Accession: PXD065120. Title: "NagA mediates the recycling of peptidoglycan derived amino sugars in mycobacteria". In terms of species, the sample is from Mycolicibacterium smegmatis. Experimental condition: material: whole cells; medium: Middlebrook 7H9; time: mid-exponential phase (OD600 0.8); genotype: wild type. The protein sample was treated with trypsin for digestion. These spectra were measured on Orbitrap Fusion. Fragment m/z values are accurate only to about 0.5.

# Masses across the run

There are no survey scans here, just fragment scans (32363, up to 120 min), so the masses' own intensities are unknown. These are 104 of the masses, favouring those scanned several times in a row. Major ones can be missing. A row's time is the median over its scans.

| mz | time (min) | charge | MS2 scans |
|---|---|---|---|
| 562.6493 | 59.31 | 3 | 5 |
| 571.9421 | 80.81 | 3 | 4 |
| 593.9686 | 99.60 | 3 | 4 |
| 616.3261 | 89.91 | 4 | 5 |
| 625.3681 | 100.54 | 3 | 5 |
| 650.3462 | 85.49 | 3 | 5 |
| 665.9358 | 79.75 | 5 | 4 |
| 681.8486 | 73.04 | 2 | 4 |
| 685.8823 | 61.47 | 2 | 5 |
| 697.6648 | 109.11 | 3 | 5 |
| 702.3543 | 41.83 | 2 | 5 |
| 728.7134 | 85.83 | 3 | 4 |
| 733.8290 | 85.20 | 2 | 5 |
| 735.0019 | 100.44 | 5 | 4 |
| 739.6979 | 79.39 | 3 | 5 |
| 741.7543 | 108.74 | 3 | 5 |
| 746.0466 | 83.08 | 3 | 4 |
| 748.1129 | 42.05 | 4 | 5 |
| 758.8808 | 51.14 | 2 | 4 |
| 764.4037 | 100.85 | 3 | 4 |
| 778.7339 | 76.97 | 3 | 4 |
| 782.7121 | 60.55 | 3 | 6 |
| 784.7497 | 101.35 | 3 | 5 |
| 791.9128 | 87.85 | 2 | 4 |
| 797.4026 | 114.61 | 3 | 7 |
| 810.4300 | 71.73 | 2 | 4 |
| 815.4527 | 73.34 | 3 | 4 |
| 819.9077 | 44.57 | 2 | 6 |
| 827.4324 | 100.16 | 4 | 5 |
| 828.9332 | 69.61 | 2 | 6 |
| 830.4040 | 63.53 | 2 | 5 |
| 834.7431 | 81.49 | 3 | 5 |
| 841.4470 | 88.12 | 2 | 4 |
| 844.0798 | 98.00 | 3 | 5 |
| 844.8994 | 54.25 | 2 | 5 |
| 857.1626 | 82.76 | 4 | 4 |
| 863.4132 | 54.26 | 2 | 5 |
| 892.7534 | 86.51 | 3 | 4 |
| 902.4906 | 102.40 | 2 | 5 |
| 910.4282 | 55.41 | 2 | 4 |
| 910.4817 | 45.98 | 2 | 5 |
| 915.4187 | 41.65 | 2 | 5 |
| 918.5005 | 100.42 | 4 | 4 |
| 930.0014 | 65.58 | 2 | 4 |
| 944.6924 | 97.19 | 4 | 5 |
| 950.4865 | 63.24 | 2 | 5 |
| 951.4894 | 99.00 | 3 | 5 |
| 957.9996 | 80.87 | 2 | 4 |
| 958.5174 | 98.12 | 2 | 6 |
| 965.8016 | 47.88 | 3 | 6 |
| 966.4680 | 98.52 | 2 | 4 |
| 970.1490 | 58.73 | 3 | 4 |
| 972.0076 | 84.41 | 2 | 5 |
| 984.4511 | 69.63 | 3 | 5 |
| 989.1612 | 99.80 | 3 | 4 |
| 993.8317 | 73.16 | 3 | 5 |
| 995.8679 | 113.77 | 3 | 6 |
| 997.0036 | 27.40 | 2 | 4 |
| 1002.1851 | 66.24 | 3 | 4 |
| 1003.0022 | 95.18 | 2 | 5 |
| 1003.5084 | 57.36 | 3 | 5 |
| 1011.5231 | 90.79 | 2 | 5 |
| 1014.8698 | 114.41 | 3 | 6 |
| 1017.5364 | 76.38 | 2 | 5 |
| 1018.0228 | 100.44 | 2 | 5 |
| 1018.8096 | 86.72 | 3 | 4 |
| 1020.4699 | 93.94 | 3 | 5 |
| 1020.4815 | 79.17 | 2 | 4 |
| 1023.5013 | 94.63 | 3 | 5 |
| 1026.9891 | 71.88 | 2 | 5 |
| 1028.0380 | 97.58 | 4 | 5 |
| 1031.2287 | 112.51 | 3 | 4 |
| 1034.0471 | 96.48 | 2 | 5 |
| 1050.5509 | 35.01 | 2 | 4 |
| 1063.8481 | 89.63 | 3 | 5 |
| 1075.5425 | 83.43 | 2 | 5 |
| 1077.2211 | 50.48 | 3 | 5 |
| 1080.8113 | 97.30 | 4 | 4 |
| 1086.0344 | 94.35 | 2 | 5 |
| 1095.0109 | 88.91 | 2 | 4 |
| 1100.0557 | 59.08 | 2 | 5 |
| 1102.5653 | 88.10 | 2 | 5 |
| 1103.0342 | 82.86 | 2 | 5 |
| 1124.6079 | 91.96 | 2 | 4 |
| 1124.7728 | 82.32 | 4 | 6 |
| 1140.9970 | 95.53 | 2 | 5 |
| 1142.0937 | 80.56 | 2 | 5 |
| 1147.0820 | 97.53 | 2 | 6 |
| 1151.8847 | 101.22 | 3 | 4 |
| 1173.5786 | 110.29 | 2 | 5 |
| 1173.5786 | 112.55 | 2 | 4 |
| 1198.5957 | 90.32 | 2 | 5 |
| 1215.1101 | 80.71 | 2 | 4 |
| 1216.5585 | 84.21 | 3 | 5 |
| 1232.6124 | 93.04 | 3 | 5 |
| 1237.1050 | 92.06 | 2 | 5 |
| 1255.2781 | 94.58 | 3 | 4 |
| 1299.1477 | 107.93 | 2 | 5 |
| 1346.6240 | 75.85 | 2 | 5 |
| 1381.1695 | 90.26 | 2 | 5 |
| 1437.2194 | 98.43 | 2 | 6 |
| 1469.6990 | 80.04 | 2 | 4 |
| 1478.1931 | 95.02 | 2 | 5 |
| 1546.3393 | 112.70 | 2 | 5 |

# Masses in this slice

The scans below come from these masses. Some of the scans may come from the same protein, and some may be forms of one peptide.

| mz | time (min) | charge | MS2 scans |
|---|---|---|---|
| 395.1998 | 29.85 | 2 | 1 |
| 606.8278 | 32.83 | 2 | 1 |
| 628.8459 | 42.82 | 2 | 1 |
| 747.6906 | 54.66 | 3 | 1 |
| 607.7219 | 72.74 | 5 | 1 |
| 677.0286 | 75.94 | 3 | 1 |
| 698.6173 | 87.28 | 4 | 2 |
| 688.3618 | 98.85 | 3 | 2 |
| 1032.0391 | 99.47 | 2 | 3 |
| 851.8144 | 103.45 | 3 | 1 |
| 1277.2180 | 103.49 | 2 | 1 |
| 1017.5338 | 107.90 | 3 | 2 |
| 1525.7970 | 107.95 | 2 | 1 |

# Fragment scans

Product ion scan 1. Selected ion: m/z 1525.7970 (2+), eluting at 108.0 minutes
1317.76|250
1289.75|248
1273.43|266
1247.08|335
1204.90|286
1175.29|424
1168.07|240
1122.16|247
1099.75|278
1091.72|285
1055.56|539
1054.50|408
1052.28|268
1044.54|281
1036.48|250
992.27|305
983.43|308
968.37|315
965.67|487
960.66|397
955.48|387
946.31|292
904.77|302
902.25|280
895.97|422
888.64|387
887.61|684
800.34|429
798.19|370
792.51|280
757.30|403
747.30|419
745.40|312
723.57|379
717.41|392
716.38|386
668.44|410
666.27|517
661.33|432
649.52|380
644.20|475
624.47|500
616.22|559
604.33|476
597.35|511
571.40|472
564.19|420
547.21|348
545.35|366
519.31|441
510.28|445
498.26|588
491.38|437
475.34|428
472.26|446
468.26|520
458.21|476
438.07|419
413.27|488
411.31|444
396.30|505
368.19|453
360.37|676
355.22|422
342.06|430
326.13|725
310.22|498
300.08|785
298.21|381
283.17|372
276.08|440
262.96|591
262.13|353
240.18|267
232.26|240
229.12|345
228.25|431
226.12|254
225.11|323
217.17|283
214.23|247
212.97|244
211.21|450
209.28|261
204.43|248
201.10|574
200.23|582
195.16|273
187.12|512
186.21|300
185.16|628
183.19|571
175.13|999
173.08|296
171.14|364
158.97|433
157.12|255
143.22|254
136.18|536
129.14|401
Leading candidate: EVFDLLEHAPIDVAVMTAPDGTLAGVLTR (confidence 90%)
Fragment assignments: y1-H2O+ (157.12) | y1+ (175.13) | y2+ (276.08) | b4+ (491.38) | y5+ (545.35) | b5+ (604.33) | y6+ (616.22) | b6+ (717.41) | y9+ (887.61) | y9+ 13C (888.64) | b8+ (983.43) | b9-H2O+ (1036.48) | b9+ (1054.50) | y11+ (1099.75) | y23++ (1168.07)

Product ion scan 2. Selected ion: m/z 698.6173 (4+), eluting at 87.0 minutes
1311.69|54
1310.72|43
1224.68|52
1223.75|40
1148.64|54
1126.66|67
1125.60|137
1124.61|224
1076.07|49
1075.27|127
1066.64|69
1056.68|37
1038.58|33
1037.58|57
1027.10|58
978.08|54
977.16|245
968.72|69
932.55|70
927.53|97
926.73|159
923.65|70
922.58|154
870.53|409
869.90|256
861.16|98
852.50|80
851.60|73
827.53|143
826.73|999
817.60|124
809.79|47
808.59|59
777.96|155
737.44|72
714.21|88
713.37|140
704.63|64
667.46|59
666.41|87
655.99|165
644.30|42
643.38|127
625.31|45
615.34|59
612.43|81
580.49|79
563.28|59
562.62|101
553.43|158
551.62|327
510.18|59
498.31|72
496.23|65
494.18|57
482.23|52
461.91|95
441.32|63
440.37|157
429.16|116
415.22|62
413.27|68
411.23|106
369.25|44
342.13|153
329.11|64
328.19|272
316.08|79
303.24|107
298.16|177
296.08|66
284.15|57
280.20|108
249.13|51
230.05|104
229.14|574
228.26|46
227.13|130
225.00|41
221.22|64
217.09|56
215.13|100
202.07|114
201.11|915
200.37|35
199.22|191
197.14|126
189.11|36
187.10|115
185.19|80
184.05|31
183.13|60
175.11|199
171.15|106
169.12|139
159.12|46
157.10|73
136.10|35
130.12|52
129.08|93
Leading candidate: DLVVDTPVTLSPEDSVSDANALLHKR (confidence 99%)
Fragment assignments: y1-H2O+ (157.10) | y1+ (175.11) | a2+ (201.11) | b2+ (229.14) | y2+ (303.24) | b3+ (328.19) | y6++ (369.25) | y3+ (440.37) | y3+ 13C (441.32) | y8++ (461.91) | y15+++ (551.62) | y4+ (553.43) | a6+ (615.34) | b6-H2O+ (625.31) | b6+ (643.38) | b6+ 13C (644.30) | y12++ (655.99) | y5+ (666.41) | y13++ (713.37) | y6+ (737.44) | y14++ (777.96) | y15-H2O++ (817.60) | y15++ (826.73) | y7+ (851.60) | y16-H2O++ (861.16) | y16++ (869.90) | y8+ (922.58) | y8+ 13C (923.65) | y17++ or b18-H2O++ (926.73) | y18++ (977.16) | y9+ (1037.58) | y9+ 13C (1038.58) | y20++ (1075.27) | y10+ (1124.61) | y11+ (1223.75) | y12+ (1310.72)

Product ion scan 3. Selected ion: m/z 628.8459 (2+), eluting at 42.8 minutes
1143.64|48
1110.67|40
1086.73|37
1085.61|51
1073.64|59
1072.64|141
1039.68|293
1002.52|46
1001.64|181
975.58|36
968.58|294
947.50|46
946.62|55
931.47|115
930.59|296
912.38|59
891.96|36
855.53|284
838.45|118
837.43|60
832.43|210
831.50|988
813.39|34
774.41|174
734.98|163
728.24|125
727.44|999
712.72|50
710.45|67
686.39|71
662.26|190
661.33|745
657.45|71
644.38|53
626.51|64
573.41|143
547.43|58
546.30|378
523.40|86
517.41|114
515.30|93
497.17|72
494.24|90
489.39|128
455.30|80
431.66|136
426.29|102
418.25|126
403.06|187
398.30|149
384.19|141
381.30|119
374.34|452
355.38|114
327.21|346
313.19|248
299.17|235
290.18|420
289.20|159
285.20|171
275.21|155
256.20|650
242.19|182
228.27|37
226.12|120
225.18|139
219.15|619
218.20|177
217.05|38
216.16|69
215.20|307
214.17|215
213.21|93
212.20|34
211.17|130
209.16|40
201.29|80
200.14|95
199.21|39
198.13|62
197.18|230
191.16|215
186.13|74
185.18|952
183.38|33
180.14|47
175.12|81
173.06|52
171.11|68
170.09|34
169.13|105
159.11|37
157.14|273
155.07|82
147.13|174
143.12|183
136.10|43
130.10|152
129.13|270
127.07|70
Leading candidate: IAAAVGIN[+0.9840]GDVGAK (confidence 98%)
Fragment assignments: y1-H2O+ (129.13) | y1+ (147.13) | a2+ (157.14) | b2+ (185.18) | y2-H2O+ (200.14) | y2+ (218.20) | a3+ (228.27) | b3+ (256.20) | y3+ (275.21) | a4+ (299.17) | b4+ (327.21) | y4+ (374.34) | a5+ (398.30) | b5+ (426.29) | a6+ (455.30) | y5+ (489.39) | y6+ (546.30) | y6+ 13C (547.43) | y7-NH3+ (644.38) | y7+ (661.33) | y7+ 13C (662.26) | y8+ (774.41) | y9-H2O+ (813.39) | y9+ (831.50) | y9+ 13C (832.43) | a10+ (855.53) | y10+ (930.59) | y10+ 13C (931.47) | y11+ (1001.64) | y11+ 13C (1002.52) | b12+ (1039.68) | y12+ (1072.64) | y12+ 13C (1073.64) | b13+ (1110.67) | y13+ (1143.64)

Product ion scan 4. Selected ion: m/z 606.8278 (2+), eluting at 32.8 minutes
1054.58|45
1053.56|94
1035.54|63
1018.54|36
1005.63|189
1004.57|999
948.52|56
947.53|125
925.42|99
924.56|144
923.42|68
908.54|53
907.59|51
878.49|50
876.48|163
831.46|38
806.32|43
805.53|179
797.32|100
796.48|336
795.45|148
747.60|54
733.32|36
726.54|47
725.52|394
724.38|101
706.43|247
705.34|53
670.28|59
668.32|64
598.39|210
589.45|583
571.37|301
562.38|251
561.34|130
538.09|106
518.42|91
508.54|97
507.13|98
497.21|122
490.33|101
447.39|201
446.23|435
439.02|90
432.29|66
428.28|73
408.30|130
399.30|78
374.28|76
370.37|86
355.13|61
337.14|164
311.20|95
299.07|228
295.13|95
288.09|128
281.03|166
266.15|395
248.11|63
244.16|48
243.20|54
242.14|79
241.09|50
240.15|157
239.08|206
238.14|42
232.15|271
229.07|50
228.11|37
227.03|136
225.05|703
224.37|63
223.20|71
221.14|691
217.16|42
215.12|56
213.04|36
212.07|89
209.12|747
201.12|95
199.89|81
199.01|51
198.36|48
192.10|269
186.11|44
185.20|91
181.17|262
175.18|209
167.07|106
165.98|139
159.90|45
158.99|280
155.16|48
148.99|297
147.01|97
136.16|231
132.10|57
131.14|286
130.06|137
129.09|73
Leading candidate: AHGAAVVVFEGR (confidence 99%)
Fragment assignments: y1+ (175.18) | a2+ (181.17) | b2+ (209.12) | y2-NH3+ (215.12) | y2+ (232.15) | a3+ (238.14) | b3-H2O+ (248.11) | b3+ (266.15) | b4+ (337.14) | b5+ (408.30) | y8++ (439.02) | y11++ (571.37) | b8+ (705.34) | y6+ (706.43) | y7+ (805.53) | y8+ (876.48) | y9+ (947.53) | y9+ 13C (948.52) | y10+ (1004.57) | y10+ 13C (1005.63)

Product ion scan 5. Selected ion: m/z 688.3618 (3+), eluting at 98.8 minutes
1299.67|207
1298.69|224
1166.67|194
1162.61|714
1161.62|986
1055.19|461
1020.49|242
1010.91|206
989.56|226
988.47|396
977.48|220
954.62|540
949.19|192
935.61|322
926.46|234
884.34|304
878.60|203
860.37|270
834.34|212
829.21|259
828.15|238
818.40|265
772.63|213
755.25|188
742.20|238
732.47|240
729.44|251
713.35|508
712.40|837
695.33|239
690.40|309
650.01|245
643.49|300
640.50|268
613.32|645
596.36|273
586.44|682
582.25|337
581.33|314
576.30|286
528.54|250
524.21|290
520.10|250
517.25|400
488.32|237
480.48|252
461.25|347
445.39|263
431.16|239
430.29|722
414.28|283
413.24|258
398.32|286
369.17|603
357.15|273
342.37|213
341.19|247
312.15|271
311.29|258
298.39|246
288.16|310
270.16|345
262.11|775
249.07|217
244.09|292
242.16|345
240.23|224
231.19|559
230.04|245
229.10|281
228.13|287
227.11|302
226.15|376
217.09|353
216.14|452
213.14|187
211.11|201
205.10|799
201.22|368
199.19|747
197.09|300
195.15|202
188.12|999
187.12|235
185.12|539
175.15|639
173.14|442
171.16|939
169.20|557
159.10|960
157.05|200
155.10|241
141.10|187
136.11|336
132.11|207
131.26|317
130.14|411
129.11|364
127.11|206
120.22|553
Leading candidate: VVLGVQSAAGFAEGHPLPAGW (confidence 99%)
Fragment assignments: immonium F (120.22) | immonium W (159.10) | a2+ (171.16) | y1-H2O+ (187.12) | b2+ (199.19) | y1+ (205.10) | y2-H2O+ (244.09) | y2+ (262.11) | b3+ (312.15) | b4+ (369.17) | y4+ (430.29) | y4+ 13C (431.16) | b6+ (596.36) | b15++ (712.40) | y8+ (834.34)

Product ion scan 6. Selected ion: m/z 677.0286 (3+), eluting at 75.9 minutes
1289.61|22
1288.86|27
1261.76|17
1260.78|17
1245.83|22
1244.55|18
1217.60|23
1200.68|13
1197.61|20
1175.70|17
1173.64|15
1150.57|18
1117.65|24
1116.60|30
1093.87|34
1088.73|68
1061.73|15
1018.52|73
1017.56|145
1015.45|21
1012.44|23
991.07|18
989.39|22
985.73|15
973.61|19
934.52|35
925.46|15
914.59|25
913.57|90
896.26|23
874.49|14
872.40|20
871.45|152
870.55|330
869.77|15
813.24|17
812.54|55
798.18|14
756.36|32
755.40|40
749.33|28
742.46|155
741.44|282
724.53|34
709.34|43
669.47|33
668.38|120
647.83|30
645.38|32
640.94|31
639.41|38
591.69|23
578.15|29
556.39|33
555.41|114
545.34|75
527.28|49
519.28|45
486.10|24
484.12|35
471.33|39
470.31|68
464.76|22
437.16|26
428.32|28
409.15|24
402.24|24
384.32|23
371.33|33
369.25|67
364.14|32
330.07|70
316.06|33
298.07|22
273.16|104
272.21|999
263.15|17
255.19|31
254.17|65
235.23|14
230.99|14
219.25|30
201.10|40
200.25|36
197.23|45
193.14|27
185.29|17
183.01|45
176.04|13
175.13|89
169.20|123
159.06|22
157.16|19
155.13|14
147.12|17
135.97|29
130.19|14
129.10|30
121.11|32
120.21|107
Leading candidate: VRDIALSDFVTAPVGTDPR (confidence 99%)
Fragment assignments: immonium F (120.21) | y1+ (175.13) | y2+ (272.21) | y3-H2O+ (369.25) | y4-H2O+ (470.31) | y5-H2O+ (527.28) | y5+ (545.34) | b5+ (555.41) | b5+ 13C (556.39) | b6+ (668.38) | b6+ 13C (669.47) | y7+ (741.44) | y7+ 13C (742.46) | b7+ (755.40) | y8+ (812.54) | b8+ (870.55) | b8+ 13C (871.45) | y9+ (913.57) | y9+ 13C (914.59) | b9+ (1017.56) | b9+ 13C (1018.52) | b10+ (1116.60) | b10+ 13C (1117.65) | b12+ (1288.86)

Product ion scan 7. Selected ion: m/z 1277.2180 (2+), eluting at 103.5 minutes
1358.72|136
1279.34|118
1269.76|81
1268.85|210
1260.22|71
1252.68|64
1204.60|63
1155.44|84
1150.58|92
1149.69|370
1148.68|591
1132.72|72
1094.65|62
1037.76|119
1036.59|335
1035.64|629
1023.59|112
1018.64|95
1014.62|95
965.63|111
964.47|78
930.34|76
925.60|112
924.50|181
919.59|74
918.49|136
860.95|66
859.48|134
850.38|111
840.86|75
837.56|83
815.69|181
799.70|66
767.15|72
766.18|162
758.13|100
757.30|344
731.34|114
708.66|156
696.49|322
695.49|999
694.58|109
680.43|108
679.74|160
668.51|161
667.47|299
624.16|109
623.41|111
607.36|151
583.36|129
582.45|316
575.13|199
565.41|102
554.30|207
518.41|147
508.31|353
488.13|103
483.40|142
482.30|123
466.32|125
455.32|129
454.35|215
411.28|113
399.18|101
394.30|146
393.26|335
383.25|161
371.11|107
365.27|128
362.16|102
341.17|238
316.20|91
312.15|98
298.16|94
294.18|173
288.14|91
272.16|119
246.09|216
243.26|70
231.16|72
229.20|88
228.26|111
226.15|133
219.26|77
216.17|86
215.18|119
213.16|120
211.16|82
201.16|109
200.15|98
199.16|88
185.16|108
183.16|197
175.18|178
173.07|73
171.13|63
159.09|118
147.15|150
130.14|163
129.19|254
Leading candidate: RGGIVVLPQDLPITAVSETVDFVK (confidence 99%)
Fragment assignments: a1+ (129.19) | y1+ (147.15) | y2-H2O+ (228.26) | a3+ (243.26) | y2+ (246.09) | y3+ (393.26) | b5-NH3+ (466.32) | b5+ (483.40) | y4+ (508.31) | b6-NH3+ (565.41) | b6+ (582.45) | b6+ 13C (583.36) | y5+ (607.36) | a7+ (667.47) | b7+ (695.49) | b7+ 13C (696.49) | y7+ (837.56) | y8+ (924.50) | y8+ 13C (925.60) | y17++ (930.34) | b10-NH3+ (1018.64) | y9+ (1023.59) | b10+ (1035.64) | b10+ 13C (1036.59) | y10+ (1094.65) | b11+ (1148.68) | b11+ 13C (1149.69)

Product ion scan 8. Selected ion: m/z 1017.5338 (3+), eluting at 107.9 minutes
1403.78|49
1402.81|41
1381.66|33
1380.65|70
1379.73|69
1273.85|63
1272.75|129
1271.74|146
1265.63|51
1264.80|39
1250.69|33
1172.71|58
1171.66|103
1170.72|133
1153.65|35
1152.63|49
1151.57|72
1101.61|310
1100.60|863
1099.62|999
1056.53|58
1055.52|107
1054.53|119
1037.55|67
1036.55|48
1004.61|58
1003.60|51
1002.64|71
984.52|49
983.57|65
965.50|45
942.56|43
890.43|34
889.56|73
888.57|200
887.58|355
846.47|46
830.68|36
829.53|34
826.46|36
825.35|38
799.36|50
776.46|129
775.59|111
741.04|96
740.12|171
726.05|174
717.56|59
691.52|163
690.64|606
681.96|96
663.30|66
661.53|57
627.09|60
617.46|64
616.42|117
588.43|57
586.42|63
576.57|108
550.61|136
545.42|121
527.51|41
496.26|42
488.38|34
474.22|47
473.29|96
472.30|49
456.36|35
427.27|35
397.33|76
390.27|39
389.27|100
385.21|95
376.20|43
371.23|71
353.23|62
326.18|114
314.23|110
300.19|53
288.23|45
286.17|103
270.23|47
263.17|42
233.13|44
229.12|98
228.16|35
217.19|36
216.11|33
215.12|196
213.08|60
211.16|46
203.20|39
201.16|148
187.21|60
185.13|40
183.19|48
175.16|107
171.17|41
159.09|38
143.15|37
Same neutral mass as scan 1, in a different charge state and at about the same time. Recurring here: that scan's b6+, b8+, b9+, y1+, y5+, y6+, y9+ and y11+.
Leading candidate: EVFDLLEHAPIDVAVMTAPDGTLAGVLTR (confidence 99%)
Fragment assignments: y1+ (175.16) | a2+ (201.16) | b2-H2O+ (211.16) | b2+ (229.12) | b3+ (376.20) | y3+ (389.27) | b4-H2O+ (473.29) | y4+ (488.38) | y5+ (545.42) | y11++ (550.61) | b10++ (576.57) | y6+ (616.42) | b12++ (690.64) | b6+ (717.56) | b13++ (740.12) | b14++ (775.59) | y8+ (830.68) | b7+ (846.47) | y9+ (887.58) | y9+ 13C (888.57) | b8-H2O+ (965.50) | b8+ (983.57) | y10+ (1002.64) | y10+ 13C (1003.60) | b9-H2O+ (1036.55) | b9+ (1054.53) | y11+ (1099.62) | y11+ 13C (1100.60) | b10+ (1151.57) | y12+ (1170.72) | y12+ 13C (1171.66) | b11+ (1264.80) | y13+ (1271.74) | y13+ 13C (1272.75) | b12+ (1379.73) | b12+ 13C (1380.65) | y14+ (1402.81)

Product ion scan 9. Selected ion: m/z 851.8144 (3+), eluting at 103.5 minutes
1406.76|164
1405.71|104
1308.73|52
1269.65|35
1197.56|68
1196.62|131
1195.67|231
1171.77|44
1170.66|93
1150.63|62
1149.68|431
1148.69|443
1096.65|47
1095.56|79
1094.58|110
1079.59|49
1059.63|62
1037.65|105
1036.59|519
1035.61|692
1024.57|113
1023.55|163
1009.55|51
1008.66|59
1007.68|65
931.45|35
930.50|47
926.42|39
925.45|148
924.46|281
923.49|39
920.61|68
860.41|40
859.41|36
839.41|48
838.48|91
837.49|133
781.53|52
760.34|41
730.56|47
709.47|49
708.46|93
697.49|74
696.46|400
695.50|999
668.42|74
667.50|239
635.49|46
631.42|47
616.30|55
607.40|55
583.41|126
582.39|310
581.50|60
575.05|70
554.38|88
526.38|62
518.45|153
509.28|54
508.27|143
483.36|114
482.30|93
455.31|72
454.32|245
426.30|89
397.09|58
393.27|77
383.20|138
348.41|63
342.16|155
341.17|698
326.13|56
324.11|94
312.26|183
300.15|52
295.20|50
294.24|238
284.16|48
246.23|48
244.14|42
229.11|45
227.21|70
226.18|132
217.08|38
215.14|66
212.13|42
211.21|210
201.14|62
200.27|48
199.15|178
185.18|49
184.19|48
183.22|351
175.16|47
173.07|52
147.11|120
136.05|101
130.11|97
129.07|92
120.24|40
Same neutral mass as scan 7, at another charge and at about the same time. Shared peaks include scan 7's y2+, y3+, y4+, y5+, y7+, y8+, y9+ and y10+.
Leading candidate: RGGIVVLPQDLPITAVSETVDFVK (confidence 99%)
Fragment assignments: immonium F (120.24) | y1-H2O+ or a1+ (129.07) | y1-NH3+ (130.11) | b3++ (136.05) | y1+ (147.11) | y2+ (246.23) | y3+ (393.27) | b5+ (483.36) | y4+ (508.27) | y4+ 13C (509.28) | b10++ (518.45) | a6+ (554.38) | b6+ (582.39) | b6+ 13C (583.41) | y5+ (607.40) | a7+ (667.50) | b7+ (695.50) | b7+ 13C (696.46) | y6+ (708.46) | y6+ 13C (709.47) | b14++ (730.56) | y7+ (837.49) | y7+ 13C (838.48) | b9+ (920.61) | b18++ (923.49) | y8+ (924.46) | y8+ 13C (925.45) | y9+ (1023.55) | y9+ 13C (1024.57) | b10+ (1035.61) | b10+ 13C (1036.59) | y10+ (1094.58) | y10+ 13C (1095.56) | b11+ (1148.69) | y22++ (1170.66) | y11+ (1195.67) | y11+ 13C (1196.62) | y12+ (1308.73) | y13+ (1405.71)

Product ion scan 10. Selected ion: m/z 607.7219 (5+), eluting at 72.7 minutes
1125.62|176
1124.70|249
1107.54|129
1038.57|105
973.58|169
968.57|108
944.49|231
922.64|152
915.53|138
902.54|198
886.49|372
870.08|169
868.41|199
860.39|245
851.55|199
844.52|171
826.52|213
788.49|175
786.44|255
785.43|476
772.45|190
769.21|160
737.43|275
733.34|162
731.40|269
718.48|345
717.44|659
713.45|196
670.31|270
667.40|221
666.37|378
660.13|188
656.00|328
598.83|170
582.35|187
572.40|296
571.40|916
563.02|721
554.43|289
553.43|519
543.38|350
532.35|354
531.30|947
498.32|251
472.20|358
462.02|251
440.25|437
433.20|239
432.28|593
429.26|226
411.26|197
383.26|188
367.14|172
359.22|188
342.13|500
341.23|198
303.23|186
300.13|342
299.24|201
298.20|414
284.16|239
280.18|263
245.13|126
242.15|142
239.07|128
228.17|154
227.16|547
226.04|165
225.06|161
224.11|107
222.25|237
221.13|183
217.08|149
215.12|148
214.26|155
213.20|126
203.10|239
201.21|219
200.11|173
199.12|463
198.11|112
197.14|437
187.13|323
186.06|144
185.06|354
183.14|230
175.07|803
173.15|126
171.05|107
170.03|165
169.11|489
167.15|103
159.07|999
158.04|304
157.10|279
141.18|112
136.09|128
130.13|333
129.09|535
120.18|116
Against scan 2, the neutral mass is about 243.13 Da heavier. Recurring here: that scan's y5+, y6+, y7+, y8+, y10+, y12++, y15++ and y16++. Moved by the same mass: scan 2's b2+ to 472.20 (b4+ here), b3+ to 571.40 (b5+ here), b6+ to 886.49 (b8+ here).
Leading candidate: SRDLVVDTPVTLSPEDSVSDANALLHKR (confidence 99%)
Fragment assignments: y1-H2O+ (157.10) | y1+ (175.07) | b2-NH3+ (227.16) | y2+ (303.23) | b3-NH3+ (342.13) | b3+ (359.22) | y3+ (440.25) | b4+ (472.20) | y4+ (553.43) | y10++ (563.02) | b5+ (571.40) | b5+ 13C (572.40) | y12++ (656.00) | y5+ (666.37) | b6+ (670.31) | y20+++ (717.44) | y6+ (737.43) | b7+ (785.43) | b7+ 13C (786.44) | y15++ (826.52) | y7+ (851.55) | b8-H2O+ (868.41) | y16++ (870.08) | b8+ (886.49) | y8+ (922.64) | y10-NH3+ (1107.54) | y10+ (1124.70)

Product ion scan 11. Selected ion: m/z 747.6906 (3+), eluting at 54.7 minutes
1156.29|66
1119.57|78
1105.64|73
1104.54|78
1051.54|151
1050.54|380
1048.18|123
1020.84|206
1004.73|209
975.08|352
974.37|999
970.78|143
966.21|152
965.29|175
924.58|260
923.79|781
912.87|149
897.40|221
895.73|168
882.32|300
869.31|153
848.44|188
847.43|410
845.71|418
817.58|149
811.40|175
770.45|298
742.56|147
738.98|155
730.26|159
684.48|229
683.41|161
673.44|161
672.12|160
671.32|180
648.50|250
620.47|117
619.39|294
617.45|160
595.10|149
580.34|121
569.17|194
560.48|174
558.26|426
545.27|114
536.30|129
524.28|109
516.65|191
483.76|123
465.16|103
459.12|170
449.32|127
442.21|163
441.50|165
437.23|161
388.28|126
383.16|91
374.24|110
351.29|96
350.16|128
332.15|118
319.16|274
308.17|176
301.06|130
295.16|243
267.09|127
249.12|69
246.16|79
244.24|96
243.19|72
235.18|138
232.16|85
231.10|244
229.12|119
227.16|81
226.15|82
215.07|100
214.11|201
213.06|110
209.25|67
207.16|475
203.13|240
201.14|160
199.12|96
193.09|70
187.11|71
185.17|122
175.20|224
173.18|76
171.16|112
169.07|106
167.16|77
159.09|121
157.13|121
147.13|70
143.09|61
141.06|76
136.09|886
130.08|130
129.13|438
Leading candidate: M[+15.9949]M[+15.9949]TGVGRPQFSAVVEC[+57.0215]AAAAR (confidence 99%)
Fragment assignments: y1-H2O+ (157.13) | y1+ (175.20) | y2+ (246.16) | a2+ (267.09) | b2+ (295.16) | y4+ (388.28) | y6+ (619.39) | y6+ 13C (620.47) | b12++ (648.50) | y16++ (845.71) | y8+ (847.43) | y8+ 13C (848.44) | y18++ (923.79) | y19++ (974.37) | y11+ (1104.54) | b10-H2O+ (1119.57)

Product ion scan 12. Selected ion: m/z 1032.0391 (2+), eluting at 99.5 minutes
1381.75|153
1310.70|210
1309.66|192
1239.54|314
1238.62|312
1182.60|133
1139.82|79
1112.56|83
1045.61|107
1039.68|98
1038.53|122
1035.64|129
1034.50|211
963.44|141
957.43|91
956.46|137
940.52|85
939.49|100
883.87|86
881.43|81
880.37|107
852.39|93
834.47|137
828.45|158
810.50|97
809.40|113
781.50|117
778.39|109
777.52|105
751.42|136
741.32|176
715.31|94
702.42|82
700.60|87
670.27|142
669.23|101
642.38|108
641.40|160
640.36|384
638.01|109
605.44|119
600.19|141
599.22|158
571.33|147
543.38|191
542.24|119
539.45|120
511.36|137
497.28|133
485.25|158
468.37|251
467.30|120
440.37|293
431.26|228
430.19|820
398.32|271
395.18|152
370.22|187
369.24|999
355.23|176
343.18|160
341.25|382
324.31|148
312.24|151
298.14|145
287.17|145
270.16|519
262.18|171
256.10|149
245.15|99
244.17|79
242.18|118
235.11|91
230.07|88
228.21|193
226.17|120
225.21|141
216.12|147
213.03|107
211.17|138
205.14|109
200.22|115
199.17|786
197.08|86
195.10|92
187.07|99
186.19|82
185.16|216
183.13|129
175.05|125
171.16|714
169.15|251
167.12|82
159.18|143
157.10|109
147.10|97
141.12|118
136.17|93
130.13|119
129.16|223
The same neutral mass as scan 5, in a different charge state. Recurring here: that scan's b2+, b3+, b4+, y1+, y2+, y4+ and y8+.
Leading candidate: VVLGVQSAAGFAEGHPLPAGW (confidence 99%)
Fragment assignments: immonium W (159.18) | a2+ (171.16) | y1-H2O+ (187.07) | b2+ (199.17) | y1+ (205.14) | y2-H2O+ (244.17) | y2+ (262.18) | b3+ (312.24) | a4+ (341.25) | b4+ (369.24) | b4+ 13C (370.22) | y4+ (430.19) | y4+ 13C (431.26) | a5+ (440.37) | b5+ (468.37) | y5+ (543.38) | y6+ (640.36) | y6+ 13C (641.40) | y7+ (777.52) | y8+ (834.47) | y9+ (963.44) | y10+ (1034.50) | y10+ 13C (1035.64) | y12+ (1238.62) | y13+ (1309.66)

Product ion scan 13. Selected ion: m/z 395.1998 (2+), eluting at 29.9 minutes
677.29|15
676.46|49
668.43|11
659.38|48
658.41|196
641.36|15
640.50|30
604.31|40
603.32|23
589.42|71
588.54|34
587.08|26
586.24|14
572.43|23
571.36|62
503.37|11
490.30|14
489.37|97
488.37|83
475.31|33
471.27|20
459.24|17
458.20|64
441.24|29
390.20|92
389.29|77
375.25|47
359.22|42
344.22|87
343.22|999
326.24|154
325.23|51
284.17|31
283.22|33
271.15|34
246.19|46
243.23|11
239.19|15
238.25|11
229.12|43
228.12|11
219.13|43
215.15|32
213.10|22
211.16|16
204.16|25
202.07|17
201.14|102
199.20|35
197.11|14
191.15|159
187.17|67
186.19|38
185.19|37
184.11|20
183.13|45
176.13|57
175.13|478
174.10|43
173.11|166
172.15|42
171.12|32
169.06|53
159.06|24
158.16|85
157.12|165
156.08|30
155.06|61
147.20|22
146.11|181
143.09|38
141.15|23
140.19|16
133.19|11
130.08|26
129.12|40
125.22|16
Leading candidate: MSLDPAR (confidence 99%)
Fragment assignments: y1-H2O+ (157.12) | y1+ (175.13) | a2+ (191.15) | b2-H2O+ (201.14) | b2+ (219.13) | y2-NH3+ (229.12) | y2+ (246.19) | y3-H2O+ (325.23) | y3-NH3+ (326.24) | y3+ (343.22) | y4-NH3+ (441.24) | y4+ (458.20) | y4+ 13C (459.24) | y5+ (571.36) | y5+ 13C (572.43) | y6+ (658.41) | y6+ 13C (659.38)

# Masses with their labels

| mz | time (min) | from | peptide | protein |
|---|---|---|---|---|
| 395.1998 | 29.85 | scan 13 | MSLDPAR | guaB1 |
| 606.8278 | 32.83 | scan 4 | AHGAAVVVFEGR | guaB1 |
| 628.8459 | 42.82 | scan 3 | IAAAVGIN[+0.9840]GDVGAK | guaB1 |
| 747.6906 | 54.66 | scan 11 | M[+15.9949]M[+15.9949]TGVGRPQFSAVVEC[+57.0215]AAAAR | guaB1 |
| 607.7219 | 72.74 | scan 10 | SRDLVVDTPVTLSPEDSVSDANALLHKR | guaB1 |
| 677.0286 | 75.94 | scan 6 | VRDIALSDFVTAPVGTDPR | guaB1 |
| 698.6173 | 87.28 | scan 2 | DLVVDTPVTLSPEDSVSDANALLHKR | guaB1 |
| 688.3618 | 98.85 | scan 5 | VVLGVQSAAGFAEGHPLPAGW | guaB1 |
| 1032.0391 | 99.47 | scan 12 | VVLGVQSAAGFAEGHPLPAGW | guaB1 |
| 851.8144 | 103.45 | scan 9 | RGGIVVLPQDLPITAVSETVDFVK | guaB1 |
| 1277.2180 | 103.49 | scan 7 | RGGIVVLPQDLPITAVSETVDFVK | guaB1 |
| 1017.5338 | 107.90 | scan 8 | EVFDLLEHAPIDVAVMTAPDGTLAGVLTR | guaB1 |
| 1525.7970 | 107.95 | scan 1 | EVFDLLEHAPIDVAVMTAPDGTLAGVLTR | guaB1 |

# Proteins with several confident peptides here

- Scans 1, 2, 3, 4, 5, 6, 7, 8, 9, 10, 11, 12 and 13: 10 peptides of GMP reductase (guaB1, A0QYE8). These scans cover residues 67-130, 149-196, 217-230, 306-326, 419-425 and 458-478 of its 478 residues.